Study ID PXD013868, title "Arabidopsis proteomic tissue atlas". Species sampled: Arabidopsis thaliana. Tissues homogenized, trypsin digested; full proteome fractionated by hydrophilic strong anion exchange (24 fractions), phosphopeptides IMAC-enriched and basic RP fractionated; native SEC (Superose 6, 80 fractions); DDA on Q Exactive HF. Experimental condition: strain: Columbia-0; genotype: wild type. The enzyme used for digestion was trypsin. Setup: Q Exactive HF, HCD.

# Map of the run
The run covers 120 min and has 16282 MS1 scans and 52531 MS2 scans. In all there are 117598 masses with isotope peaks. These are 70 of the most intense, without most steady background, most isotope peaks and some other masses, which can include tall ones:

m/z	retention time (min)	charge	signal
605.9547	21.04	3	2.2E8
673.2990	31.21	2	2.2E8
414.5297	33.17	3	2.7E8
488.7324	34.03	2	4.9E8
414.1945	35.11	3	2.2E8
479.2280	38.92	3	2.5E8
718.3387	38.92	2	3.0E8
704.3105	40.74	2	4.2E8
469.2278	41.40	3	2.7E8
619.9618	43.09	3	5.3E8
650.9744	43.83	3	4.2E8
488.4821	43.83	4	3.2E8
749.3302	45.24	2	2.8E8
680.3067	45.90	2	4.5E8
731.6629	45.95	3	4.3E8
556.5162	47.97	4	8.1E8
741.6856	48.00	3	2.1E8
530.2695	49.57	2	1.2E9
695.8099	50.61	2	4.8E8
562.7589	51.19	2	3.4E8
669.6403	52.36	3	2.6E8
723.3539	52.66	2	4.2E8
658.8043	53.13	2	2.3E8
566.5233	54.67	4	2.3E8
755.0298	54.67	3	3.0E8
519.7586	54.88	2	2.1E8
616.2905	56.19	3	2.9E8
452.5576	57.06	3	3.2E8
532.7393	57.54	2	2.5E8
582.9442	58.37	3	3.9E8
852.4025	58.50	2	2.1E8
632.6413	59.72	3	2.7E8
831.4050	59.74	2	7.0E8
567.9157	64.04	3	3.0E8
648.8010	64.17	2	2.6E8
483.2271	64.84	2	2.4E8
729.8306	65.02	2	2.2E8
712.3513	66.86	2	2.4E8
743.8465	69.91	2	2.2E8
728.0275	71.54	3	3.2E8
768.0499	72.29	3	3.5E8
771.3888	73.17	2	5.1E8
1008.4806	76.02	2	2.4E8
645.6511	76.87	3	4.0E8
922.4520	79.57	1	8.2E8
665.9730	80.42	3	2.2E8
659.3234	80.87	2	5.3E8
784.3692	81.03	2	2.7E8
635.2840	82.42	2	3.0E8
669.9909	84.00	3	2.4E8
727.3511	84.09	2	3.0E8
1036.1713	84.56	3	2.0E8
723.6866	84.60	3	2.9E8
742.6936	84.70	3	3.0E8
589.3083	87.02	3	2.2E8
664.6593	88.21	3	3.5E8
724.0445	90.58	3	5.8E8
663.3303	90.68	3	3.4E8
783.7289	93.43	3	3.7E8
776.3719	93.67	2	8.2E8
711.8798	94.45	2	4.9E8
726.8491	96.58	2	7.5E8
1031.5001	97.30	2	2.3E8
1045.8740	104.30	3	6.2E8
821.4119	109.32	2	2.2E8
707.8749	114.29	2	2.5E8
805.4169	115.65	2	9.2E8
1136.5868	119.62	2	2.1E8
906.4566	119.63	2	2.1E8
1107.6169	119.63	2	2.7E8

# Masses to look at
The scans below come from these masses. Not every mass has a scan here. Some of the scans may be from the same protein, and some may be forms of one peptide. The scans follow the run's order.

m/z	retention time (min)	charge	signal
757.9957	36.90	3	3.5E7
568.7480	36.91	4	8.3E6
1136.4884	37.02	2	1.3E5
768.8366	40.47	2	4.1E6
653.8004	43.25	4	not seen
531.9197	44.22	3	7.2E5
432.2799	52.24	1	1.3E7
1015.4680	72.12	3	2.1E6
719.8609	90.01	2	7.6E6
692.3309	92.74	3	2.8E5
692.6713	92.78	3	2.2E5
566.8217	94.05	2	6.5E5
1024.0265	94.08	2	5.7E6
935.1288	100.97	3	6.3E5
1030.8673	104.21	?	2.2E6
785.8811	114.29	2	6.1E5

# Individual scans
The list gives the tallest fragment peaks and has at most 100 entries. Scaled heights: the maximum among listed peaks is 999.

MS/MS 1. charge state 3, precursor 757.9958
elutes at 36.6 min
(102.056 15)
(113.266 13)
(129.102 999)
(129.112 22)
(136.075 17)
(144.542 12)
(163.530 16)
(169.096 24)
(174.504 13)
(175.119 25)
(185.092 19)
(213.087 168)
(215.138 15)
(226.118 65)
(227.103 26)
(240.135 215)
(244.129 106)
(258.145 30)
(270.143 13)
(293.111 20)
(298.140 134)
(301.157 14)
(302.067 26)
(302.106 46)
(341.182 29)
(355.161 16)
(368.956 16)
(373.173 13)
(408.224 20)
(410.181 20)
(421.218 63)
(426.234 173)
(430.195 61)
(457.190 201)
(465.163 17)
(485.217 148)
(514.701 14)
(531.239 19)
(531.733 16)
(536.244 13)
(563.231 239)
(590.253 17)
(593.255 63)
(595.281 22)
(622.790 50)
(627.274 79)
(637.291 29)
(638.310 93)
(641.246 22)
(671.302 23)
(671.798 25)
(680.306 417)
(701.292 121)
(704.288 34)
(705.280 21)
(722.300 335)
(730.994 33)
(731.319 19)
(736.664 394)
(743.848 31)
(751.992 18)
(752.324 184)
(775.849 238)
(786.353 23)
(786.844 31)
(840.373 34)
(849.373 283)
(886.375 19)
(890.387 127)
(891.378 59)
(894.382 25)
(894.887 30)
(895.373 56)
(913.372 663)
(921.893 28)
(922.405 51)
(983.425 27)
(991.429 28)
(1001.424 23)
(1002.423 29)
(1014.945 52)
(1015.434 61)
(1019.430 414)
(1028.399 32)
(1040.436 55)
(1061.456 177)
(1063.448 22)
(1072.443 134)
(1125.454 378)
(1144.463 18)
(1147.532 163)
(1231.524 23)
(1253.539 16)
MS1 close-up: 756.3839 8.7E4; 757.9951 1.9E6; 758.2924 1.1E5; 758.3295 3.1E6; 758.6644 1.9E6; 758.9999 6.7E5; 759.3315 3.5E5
Proposed peptide: KDGEYEPAEKPDPDTDYM(+15.99)R, probability 99%
Source protein: Phospholipase D alpha 1 (PLDALPHA1, Q38882)
Fragment ions:
| m/z | ion |
|---|---|
| 913.372 | y7 |
| 680.306 | b12^2 |
| 1019.430 | b9 |
| 736.664 | prec-64^3 |
| 1125.454 | y9 |
| 722.300 | b6 |
| 849.373 | y7-64 |
| 563.231 | y9^2 |
| 775.849 | y13^2 |
| 240.135 | internal EK-18 |
| 457.190 | y7^2 |
| 752.324 | prec-17^3 |
| 1061.456 | y9-64 |
| 426.234 | internal PAEK |
| 213.087 | internal PD |
| 1147.532 | b10 |
| 485.217 | y3 |
| 1072.443 | y18^2 |
| 298.140 | internal EPA |
| 890.387 | b8 |
| 701.292 | y5 |
| 244.129 | b2 |
| 638.310 | internal PAEKPD |
| 627.274 | y10^2 |
| 226.118 | b2-18 |
| 593.255 | b5 |
| 421.218 | y3-64 |
| 430.195 | b4 |
| 895.373 | y7-18 |
| 1040.436 | b18-18^2 |
| 1014.945 | y17^2 |
| 622.790 | b11^2 |
| 840.373 | y14^2 |
| 704.288 | b6-18 |
| 1028.399 | y8 |
| 743.848 | y13-64^2 |
| 894.887 | b16^2 isotope |
| 258.145 | internal EK |
| 341.182 | internal KPD |
| 637.291 | y5-64 |
| 921.893 | y15^2 |
| 227.103 | b2-17 |
| 175.119 | y1 |
| 671.798 | b12-17^2 |
| 894.382 | b16^2 |
| 169.096 | internal PA |
| 1001.424 | b9-18 |
| 671.302 | b12-18^2 |
| 786.353 | b14^2 |
| 595.281 | y10-64^2 |
| 129.112 | Imm-R |
| 1063.448 | y18-18^2 |
| 705.280 | b6-17 |
| 410.181 | b7^2 |
| 293.111 | internal EY |
| 185.092 | internal PD-28 |
| 751.992 | prec-18^3 |
| 465.163 | internal DGEY |
| 136.075 | Imm-Y |
| 1253.539 | y10 |
| 102.056 | Imm-E |
| 514.701 | y8^2 |
| 536.244 | y4-64 |

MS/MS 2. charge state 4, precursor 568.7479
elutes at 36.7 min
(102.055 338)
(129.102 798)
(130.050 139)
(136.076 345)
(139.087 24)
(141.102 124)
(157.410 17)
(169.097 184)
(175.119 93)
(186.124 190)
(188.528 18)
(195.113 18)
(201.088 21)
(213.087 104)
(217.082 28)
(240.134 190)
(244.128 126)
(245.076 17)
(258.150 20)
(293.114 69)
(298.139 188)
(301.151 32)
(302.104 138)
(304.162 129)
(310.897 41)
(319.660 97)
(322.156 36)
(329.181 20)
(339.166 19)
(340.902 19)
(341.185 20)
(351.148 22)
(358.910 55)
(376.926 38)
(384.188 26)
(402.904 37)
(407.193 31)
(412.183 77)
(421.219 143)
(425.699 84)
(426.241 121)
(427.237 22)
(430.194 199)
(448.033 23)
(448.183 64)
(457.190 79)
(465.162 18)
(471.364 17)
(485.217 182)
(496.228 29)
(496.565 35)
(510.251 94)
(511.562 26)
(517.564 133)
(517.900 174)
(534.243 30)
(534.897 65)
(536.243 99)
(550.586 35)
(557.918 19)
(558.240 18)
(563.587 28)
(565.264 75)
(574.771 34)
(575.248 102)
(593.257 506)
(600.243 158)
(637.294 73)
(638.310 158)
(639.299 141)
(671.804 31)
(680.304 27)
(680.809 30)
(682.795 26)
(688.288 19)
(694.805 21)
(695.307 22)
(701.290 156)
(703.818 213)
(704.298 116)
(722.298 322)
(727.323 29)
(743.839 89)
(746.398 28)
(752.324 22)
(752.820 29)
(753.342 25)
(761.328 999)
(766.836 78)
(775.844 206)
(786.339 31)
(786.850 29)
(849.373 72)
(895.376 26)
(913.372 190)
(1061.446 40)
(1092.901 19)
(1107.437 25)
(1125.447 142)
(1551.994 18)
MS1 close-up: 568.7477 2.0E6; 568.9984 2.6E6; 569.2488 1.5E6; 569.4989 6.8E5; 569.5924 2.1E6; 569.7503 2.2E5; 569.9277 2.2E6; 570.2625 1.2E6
Same neutral mass as scan 1, at another charge and at about the same time. The peaks in common include scan 1's b14^2, y1, y3, y5, y7, y7^2, y9 and y13^2.
Proposed peptide: KDGEYEPAEKPDPDTDYM(+15.99)R, probability 99%
Source protein: Phospholipase D alpha 1 (PLDALPHA1, Q38882)
Fragment ions:
| m/z | ion |
|---|---|
| 593.257 | b5 |
| 136.076 | Imm-Y |
| 102.055 | Imm-E |
| 722.298 | b6 |
| 775.844 | y13^2 |
| 430.194 | b4 |
| 913.372 | y7 |
| 298.139 | internal EPA |
| 485.217 | y3 |
| 517.900 | y13^3 isotope |
| 638.310 | internal PAEKPD |
| 600.243 | y4 |
| 701.290 | y5 |
| 421.219 | y3-64 |
| 1125.447 | y9 |
| 517.564 | y13^3 |
| 244.128 | b2 |
| 704.298 | b6-18 |
| 575.248 | b5-18 |
| 536.243 | y4-64 |
| 175.119 | y1 |
| 743.839 | y13-64^2 |
| 457.190 | y7^2 |
| 766.836 | y13-18^2 |
| 412.183 | b4-18 |
| 565.264 | b10-18^2 |
| 637.294 | y5-64 |
| 849.373 | y7-64 |
| 448.183 | y7-18^2 |
| 1061.446 | y9-64 |
| 322.156 | y2 |
| 301.151 | b3 |
| 786.339 | b14^2 |
| 671.804 | b12-17^2 |
| 680.809 | b12^2 isotope |
| 727.323 | y12^2 |
| 680.304 | b12^2 |
| 682.795 | y11-18^2 |
| 1107.437 | y9-18 |
| 752.324 | y6-64 |
| 351.148 | y5^2 |
| 329.181 | internal AEK |
| 465.162 | internal DGEY |
| 558.240 | b15^3 |

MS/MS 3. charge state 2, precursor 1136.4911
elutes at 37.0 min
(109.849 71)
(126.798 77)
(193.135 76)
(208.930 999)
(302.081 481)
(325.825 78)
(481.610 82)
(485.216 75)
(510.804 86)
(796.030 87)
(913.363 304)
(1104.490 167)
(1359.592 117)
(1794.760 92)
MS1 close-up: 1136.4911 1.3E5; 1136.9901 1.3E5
Proposed peptide: KDGEYEPAEKPDPDTDYM(+15.99)R, probability 60% / none of these, probability 40%
Source protein: Phospholipase D alpha 1 (PLDALPHA1, Q38882), if the peptide is right
Fragment ions:
| m/z | ion |
|---|---|
| 913.363 | y7 |
| 1104.490 | prec-64^2 |
| 1359.592 | b12 |
| 485.216 | y3 |

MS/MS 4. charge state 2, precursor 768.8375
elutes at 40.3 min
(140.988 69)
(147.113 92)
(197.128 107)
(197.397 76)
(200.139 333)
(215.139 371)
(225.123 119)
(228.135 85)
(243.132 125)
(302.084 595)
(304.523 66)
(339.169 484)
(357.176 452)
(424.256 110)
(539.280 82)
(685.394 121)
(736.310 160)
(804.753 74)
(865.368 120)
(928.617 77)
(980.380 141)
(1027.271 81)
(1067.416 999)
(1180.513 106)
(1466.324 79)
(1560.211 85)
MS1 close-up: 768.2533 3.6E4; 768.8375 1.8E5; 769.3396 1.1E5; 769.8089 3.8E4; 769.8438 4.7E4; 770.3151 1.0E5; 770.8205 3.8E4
Proposed peptide: ELNISDEDNEGSSK, probability 99%
Source protein: J domain-containing protein (AN1_LOCUS26262, A0A654GCJ5)
Fragment ions:
| m/z | ion |
|---|---|
| 1067.416 | y10 |
| 339.169 | b3-18 |
| 357.176 | b3 |
| 215.139 | a2 |
| 200.139 | internal LN-28 |
| 736.310 | y7 |
| 980.380 | y9 |
| 243.132 | b2 |
| 865.368 | y8 |
| 225.123 | b2-18 |
| 1180.513 | y11 |
| 147.113 | y1 |
| 228.135 | internal LN |
| 539.280 | b5-18 |

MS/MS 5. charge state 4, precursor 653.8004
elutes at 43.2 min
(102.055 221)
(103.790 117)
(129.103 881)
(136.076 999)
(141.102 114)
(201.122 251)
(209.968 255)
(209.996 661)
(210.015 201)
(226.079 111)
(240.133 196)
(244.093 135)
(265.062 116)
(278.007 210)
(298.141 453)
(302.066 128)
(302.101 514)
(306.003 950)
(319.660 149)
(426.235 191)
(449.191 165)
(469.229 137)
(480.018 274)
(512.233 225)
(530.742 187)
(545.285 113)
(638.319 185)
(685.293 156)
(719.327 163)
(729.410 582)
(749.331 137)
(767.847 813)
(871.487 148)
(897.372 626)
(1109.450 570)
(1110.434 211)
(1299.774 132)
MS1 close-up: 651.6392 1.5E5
Proposed peptide: EVKKDGEYEPAEKPDPDTDYMR, probability 90%
Source protein: Phospholipase D alpha 1 (PLDALPHA1, Q38882)
Fragment ions:
| m/z | ion |
|---|---|
| 136.076 | Imm-Y |
| 767.847 | y13^2 |
| 897.372 | y7 |
| 1109.450 | y9 |
| 298.141 | internal EPA |
| 201.122 | a2 |
| 512.233 | y13^3 |
| 102.055 | a1 |
| 426.235 | internal PAEK |
| 530.742 | b9-18^2 |
| 449.191 | y7^2 |
| 719.327 | y12^2 |
| 685.293 | y5 |
| 469.229 | y3 |

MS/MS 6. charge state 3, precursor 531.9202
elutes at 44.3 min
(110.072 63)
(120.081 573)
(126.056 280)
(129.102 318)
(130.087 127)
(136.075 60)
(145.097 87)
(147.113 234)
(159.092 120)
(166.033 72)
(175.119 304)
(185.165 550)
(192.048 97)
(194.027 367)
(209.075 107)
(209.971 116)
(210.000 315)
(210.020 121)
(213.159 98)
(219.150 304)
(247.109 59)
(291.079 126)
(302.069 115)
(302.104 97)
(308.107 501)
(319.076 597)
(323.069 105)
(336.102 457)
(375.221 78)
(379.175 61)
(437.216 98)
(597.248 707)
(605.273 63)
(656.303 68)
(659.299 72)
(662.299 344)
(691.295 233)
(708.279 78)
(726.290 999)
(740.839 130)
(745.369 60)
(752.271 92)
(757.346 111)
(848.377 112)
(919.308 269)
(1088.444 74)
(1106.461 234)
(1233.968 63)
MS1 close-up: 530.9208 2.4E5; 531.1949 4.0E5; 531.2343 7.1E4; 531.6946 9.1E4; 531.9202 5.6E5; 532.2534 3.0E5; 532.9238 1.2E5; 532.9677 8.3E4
Proposed peptide: IVM(+15.99)KEEWGDDVEK, probability 99%
Source protein: Small ribosomal subunit protein mS81 (rPPR8) (At5g15980, Q8LPF1)
Fragment ions:
| m/z | ion |
|---|---|
| 185.165 | a2 |
| 662.299 | y6 |
| 129.102 | y1-18 |
| 147.113 | y1 |
| 1106.461 | y9 |
| 691.295 | y11^2 |
| 740.839 | y12^2 |
| 130.087 | y1-17 |
| 159.092 | Imm-W |
| 848.377 | y7 |
| 213.159 | b2 |
| 375.221 | y3 |
| 1088.444 | y9-18 |
| 659.299 | y11-64^2 |
| 605.273 | y5 |

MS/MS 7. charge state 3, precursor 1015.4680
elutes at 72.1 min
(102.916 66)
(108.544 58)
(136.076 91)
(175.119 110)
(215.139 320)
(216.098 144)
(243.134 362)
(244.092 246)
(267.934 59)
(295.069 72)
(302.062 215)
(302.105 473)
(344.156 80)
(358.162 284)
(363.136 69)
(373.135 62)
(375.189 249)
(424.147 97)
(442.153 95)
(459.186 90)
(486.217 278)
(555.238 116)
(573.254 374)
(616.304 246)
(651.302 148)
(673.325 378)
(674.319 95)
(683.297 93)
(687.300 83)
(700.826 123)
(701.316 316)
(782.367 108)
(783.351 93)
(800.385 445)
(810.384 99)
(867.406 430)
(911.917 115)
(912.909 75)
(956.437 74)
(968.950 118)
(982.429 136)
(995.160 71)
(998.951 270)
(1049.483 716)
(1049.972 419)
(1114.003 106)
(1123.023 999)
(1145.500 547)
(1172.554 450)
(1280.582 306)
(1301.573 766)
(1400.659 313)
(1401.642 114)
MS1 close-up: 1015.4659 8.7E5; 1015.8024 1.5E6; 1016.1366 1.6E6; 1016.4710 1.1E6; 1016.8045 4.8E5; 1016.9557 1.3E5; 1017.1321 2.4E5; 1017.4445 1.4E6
Proposed peptide: LEDQSQVFTSSSATYVGVYDGHGGPEASR, probability 99%
Source protein: Probable protein phosphatase 2C 63 (PP2C63, O81760)
Fragment ions:
| m/z | ion |
|---|---|
| 1123.023 | y22^2 |
| 1301.573 | y13 |
| 1049.483 | y21^2 |
| 1145.500 | y11 |
| 1172.554 | y23^2 |
| 800.385 | b7 |
| 867.406 | y9 |
| 673.325 | y7 |
| 573.254 | b5 |
| 243.134 | b2 |
| 215.139 | a2 |
| 701.316 | b6 |
| 1400.659 | y14 |
| 358.162 | b3 |
| 486.217 | b4 |
| 998.951 | y20^2 |
| 244.092 | internal DQ |
| 616.304 | y6 |
| 651.302 | y13^2 |
| 216.098 | internal QS |
| 982.429 | y10 |
| 700.826 | y14^2 |
| 555.238 | b5-18 |
| 911.917 | y18^2 |
| 1401.642 | y27^2 |
| 175.119 | y1 |
| 782.367 | y15^2 |
| 1114.003 | y22-18^2 |
| 810.384 | y8 |
| 683.297 | b6-18 |
| 783.351 | b7-17 |
| 136.076 | Imm-Y |
| 459.186 | internal DQSQ |
| 344.156 | internal QSQ |
| 373.135 | internal EDQ |

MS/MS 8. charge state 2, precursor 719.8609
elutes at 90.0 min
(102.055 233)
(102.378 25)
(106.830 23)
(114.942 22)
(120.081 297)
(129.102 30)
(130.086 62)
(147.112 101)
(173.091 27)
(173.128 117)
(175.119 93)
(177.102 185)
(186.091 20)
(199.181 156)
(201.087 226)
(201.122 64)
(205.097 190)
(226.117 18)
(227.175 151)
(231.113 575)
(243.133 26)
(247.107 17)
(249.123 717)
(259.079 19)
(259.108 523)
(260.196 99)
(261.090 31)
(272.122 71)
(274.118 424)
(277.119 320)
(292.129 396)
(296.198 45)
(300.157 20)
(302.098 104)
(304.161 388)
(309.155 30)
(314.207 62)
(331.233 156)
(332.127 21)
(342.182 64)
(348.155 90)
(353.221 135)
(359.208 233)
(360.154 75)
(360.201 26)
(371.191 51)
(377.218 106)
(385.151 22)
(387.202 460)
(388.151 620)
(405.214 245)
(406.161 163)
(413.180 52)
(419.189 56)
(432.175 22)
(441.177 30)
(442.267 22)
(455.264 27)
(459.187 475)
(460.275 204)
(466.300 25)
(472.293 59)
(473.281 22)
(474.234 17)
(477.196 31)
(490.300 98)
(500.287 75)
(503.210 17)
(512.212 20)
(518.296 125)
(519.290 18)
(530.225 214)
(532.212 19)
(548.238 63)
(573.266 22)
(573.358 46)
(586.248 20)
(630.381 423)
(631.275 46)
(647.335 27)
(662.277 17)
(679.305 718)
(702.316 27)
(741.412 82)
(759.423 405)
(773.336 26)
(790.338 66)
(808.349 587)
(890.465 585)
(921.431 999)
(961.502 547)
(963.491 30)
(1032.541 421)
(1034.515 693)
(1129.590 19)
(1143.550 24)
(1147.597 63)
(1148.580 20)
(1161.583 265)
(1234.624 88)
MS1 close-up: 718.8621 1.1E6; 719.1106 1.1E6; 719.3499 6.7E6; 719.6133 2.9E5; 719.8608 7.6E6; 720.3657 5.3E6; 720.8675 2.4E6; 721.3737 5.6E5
Proposed peptide: GFSIIIEPYDER, probability 99%
Source protein: General transcription and DNA repair factor IIH helicase subunit XPD (XPD, Q8W4M7)
Fragment ions:
| m/z | ion |
|---|---|
| 921.431 | y7 |
| 679.305 | y5 |
| 1034.515 | y8 |
| 808.349 | y6 |
| 387.202 | b4-18 |
| 274.118 | b3-18 |
| 292.129 | b3 |
| 304.161 | y2 |
| 120.081 | Imm-F |
| 405.214 | b4 |
| 102.055 | Imm-E |
| 205.097 | b2 |
| 177.102 | a2 |
| 518.296 | b5 |
| 377.218 | a4 |
| 490.300 | a5 |
| 175.119 | y1 |
| 1234.624 | y10 |
| 500.287 | b5-18 |
| 790.338 | y6-18 |
| 1147.597 | y9 |
| 314.207 | internal SII |
| 419.189 | y3 |
| 296.198 | internal SII-18 |
| 1129.590 | y9-18 |
| 662.277 | y5-17 |

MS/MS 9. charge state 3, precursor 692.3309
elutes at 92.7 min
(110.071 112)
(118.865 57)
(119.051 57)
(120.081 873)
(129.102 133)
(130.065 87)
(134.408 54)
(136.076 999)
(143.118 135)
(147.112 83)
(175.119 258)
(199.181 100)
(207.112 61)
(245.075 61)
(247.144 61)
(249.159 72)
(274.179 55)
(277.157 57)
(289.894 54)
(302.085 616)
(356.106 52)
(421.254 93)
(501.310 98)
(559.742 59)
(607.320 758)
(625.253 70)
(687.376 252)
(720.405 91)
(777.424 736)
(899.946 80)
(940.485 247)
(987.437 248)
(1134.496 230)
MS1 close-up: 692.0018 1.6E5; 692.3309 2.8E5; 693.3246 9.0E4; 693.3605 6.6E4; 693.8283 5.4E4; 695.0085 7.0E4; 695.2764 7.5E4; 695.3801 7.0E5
Proposed peptide: KGNSQVEEDFYGLGEFVR as its M+1 isotope, probability 90%
Source protein: J domain-containing protein (AN1_LOCUS26262, A0A654GCJ5)
Fragment ions:
| m/z | ion |
|---|---|
| 136.076 | Imm-Y |
| 120.081 | Imm-F |
| 607.320 | y5 |
| 777.424 | y7 |
| 175.119 | y1 |
| 987.437 | b9 |
| 940.485 | y8 |
| 1134.496 | b10 |
| 421.254 | y3 |
| 720.405 | y6 |
| 245.075 | internal ED |
| 247.144 | internal FV |

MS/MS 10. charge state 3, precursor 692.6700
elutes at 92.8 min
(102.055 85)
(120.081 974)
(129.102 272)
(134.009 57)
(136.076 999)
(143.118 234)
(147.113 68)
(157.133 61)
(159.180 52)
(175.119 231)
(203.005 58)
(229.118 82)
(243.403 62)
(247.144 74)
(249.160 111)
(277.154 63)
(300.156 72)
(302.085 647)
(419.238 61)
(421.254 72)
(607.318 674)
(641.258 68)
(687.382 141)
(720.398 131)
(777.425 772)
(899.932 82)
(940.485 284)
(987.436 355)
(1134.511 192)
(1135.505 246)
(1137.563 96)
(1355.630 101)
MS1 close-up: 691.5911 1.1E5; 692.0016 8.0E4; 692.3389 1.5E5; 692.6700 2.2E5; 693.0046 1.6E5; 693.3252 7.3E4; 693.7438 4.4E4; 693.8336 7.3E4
Proposed peptide: KGNSQVEEDFYGLGEFVR as its M+2 isotope, probability 90%
Source protein: J domain-containing protein (AN1_LOCUS26262, A0A654GCJ5)
Fragment ions:
| m/z | ion |
|---|---|
| 136.076 | Imm-Y |
| 120.081 | Imm-F |
| 777.425 | y7 |
| 607.318 | y5 |
| 987.436 | b9 |
| 940.485 | y8 |
| 1135.505 | b10 isotope |
| 175.119 | y1 |
| 1134.511 | b10 |
| 720.398 | y6 |
| 102.055 | Imm-E |
| 229.118 | internal VE |
| 247.144 | internal FV |
| 300.156 | internal LGE |
| 421.254 | y3 |

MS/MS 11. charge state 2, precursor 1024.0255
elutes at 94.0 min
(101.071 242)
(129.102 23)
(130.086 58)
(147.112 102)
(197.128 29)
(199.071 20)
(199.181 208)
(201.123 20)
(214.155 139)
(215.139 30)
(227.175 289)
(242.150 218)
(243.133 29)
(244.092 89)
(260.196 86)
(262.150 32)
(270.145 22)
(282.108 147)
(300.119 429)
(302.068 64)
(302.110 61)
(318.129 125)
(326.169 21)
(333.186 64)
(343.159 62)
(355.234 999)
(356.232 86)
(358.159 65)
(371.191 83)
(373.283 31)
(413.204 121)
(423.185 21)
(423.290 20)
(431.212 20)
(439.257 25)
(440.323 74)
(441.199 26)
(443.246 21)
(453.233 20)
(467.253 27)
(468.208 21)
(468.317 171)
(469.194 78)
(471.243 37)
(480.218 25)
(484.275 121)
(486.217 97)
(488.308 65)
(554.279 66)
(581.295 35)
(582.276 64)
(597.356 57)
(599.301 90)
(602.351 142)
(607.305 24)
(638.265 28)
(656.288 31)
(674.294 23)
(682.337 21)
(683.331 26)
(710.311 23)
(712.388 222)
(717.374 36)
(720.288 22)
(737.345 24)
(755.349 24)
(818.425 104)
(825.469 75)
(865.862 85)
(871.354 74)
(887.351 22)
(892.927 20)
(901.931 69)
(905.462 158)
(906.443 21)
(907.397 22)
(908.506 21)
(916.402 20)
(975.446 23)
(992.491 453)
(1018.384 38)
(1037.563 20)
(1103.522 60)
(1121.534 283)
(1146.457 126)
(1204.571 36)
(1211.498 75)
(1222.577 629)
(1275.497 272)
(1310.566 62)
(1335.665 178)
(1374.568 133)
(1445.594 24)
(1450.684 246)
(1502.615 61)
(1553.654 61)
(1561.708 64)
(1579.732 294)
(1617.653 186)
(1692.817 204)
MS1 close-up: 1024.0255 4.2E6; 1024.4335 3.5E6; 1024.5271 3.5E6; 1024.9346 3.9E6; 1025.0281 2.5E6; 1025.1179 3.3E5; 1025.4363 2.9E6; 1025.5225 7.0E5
Proposed peptide: ILQIEDLTESSTDNDLIK, probability 99%
Source protein: Chaperone DnaJ-domain superfamily protein (SDJ2, A0A1P8B2U5)
Fragment ions:
| m/z | ion |
|---|---|
| 355.234 | b3 |
| 1222.577 | y11 |
| 992.491 | y9 |
| 300.119 | internal TES-18 |
| 1579.732 | y14 |
| 227.175 | b2 |
| 1121.534 | y10 |
| 1450.684 | y13 |
| 101.071 | Imm-Q |
| 712.388 | b6 |
| 242.150 | internal LQ |
| 199.181 | a2 |
| 1692.817 | y15 |
| 1335.665 | y12 |
| 468.317 | b4 |
| 905.462 | y8 |
| 602.351 | y5 |
| 214.155 | internal LQ-28 |
| 318.129 | internal TES |
| 484.275 | internal LQIE |
| 818.425 | y7 |
| 147.112 | y1 |
| 486.217 | internal QIED |
| 260.196 | y2 |
| 371.191 | internal QIE |
| 825.469 | b7 |
| 440.323 | a4 |
| 901.931 | y16-18^2 |
| 358.159 | internal IED |
| 488.308 | y4 |
| 1561.708 | y14-18 |
| 343.159 | internal NDL |
| 1103.522 | y10-18 |
| 130.086 | y1-17 |
| 597.356 | b5 |
| 471.243 | internal IEDL |
| 717.374 | y6 |
| 1204.571 | y11-18 |
| 373.283 | y3 |
| 215.139 | internal LT |
| 197.128 | internal LT-18 |
| 243.133 | internal IE |
| 129.102 | y1-18 |
| 908.506 | b8-18 |
| 431.212 | internal LTES |

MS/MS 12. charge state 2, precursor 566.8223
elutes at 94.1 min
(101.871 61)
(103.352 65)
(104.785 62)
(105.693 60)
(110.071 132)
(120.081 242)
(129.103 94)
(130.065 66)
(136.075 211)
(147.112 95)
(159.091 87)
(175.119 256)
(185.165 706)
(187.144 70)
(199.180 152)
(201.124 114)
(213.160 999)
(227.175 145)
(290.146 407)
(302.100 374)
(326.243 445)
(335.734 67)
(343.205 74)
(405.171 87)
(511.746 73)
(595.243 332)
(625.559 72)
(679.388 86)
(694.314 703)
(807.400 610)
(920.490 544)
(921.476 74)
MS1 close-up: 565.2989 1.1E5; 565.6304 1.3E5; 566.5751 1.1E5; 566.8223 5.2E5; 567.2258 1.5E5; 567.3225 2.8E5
Proposed peptide: VLLLVW(+3.99)DDR, probability 60% / VILLVW(+3.99)DDR, probability 30%
Mass alone cannot separate the I and L versions.
Source protein: Phospholipase D alpha 1 (PLDALPHA1, Q38882) (or a close relative)
Fragment ions (first sequence):
| m/z | ion |
|---|---|
| 213.160 | b2 |
| 185.165 | a2 |
| 694.314 | y5 |
| 807.400 | y6 |
| 920.490 | y7 |
| 326.243 | b3 |
| 290.146 | y2 |
| 595.243 | y4 |
| 175.119 | y1 |
| 199.180 | internal LL-28 |
| 227.175 | internal LL |
| 405.171 | y3 |
| 159.091 | Imm-W |

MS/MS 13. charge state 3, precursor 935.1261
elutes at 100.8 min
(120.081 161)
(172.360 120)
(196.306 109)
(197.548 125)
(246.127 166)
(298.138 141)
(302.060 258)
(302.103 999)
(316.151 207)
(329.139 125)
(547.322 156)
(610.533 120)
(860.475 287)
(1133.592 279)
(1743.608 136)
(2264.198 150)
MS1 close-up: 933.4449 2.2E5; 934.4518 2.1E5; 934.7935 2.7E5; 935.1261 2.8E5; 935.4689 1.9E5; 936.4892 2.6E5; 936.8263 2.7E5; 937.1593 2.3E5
Proposed peptide: ESVVVFDEAHN(+0.98)IDNVC(+57.02)IEALSVSVR as its M+1 isotope, probability 30% / ESVVVFDEAHNIDN(+0.98)VC(+57.02)IEALSVSVR as its M+1 isotope, probability 25% / none of these, probability 45%
Source protein: General transcription and DNA repair factor IIH helicase subunit XPD (XPD, Q8W4M7), if the peptide is right
Fragment ions (first sequence):
| m/z | ion |
|---|---|
| 860.475 | y8 |
| 1133.592 | y10 |
| 316.151 | b3 |
| 120.081 | Imm-F |
| 547.322 | y5 |
| 298.138 | b3-18 |

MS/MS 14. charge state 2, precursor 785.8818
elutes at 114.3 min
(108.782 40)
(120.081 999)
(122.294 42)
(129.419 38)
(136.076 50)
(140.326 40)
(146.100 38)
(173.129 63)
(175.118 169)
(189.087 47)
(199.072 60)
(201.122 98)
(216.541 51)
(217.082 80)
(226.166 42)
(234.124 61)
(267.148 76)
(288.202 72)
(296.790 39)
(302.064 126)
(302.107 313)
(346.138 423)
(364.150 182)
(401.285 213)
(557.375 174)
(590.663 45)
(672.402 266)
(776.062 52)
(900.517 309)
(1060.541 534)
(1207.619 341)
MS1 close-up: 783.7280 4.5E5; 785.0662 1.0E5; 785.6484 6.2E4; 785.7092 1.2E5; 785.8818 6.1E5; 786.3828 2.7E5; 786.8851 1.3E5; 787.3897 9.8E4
Proposed peptide: DTFFC(+57.02)DIDGVLLR, probability 99%
Source protein: Glycerol-3-phosphate acyltransferase 1 (GPAT1, Q9SHJ5)
Fragment ions:
| m/z | ion |
|---|---|
| 120.081 | Imm-F |
| 1060.541 | y9 |
| 346.138 | b3-18 |
| 1207.619 | y10 |
| 900.517 | y8 |
| 672.402 | y6 |
| 401.285 | y3 |
| 364.150 | b3 |
| 557.375 | y5 |
| 175.118 | y1 |
| 217.082 | b2 |
| 288.202 | y2 |
| 199.072 | b2-18 |
| 189.087 | a2 |

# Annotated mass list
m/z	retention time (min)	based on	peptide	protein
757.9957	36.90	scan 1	KDGEYEPAEKPDPDTDYM(+15.99)R	PLDALPHA1
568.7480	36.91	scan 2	KDGEYEPAEKPDPDTDYM(+15.99)R	PLDALPHA1
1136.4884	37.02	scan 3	KDGEYEPAEKPDPDTDYM(+15.99)R (uncertain)	PLDALPHA1, if the peptide is right
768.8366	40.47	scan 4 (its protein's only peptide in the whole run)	ELNISDEDNEGSSK	J domain-containing protein (A0A654GCJ5) (rests on one peptide)
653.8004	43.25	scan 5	EVKKDGEYEPAEKPDPDTDYMR	PLDALPHA1
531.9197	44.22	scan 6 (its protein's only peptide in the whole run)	IVM(+15.99)KEEWGDDVEK	At5g15980 (rests on one peptide)
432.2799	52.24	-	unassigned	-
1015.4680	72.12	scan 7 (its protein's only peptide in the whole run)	LEDQSQVFTSSSATYVGVYDGHGGPEASR	PP2C63 (rests on one peptide)
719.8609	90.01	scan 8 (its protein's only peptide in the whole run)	GFSIIIEPYDER	XPD (rests on one peptide)
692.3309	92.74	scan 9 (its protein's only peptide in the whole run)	KGNSQVEEDFYGLGEFVR as its M+1 isotope	J domain-containing protein (A0A654GCJ5) (rests on one peptide)
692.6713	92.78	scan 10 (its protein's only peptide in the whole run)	KGNSQVEEDFYGLGEFVR as its M+2 isotope	J domain-containing protein (A0A654GCJ5) (rests on one peptide)
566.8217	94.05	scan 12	VLLLVW(+3.99)DDR (I or L uncertain)	PLDALPHA1 (or a close relative)
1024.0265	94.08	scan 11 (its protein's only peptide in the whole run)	ILQIEDLTESSTDNDLIK	SDJ2 (rests on one peptide)
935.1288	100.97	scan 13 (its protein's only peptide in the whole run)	ESVVVFDEAHN(+0.98)IDNVC(+57.02)IEALSVSVR as its M+1 isotope (only a guess)	XPD, if the peptide is right (rests on one peptide)
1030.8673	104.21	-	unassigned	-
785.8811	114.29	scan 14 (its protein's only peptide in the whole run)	DTFFC(+57.02)DIDGVLLR	GPAT1 (rests on one peptide)

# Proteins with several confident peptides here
- Scans 1, 2, 5 and 12: 3 peptides of Phospholipase D alpha 1 (PLDALPHA1, Q38882). These scans cover residues 268-276 and 628-649 of its 810 residues. 1 of the peptides could also come from a close relative. Scan 3 may belong here too.
- Scans 4, 9 and 10: 2 peptides of J domain-containing protein (AN1_LOCUS26262, A0A654GCJ5). These scans cover residues 150-167 and 218-231 of its 279 residues.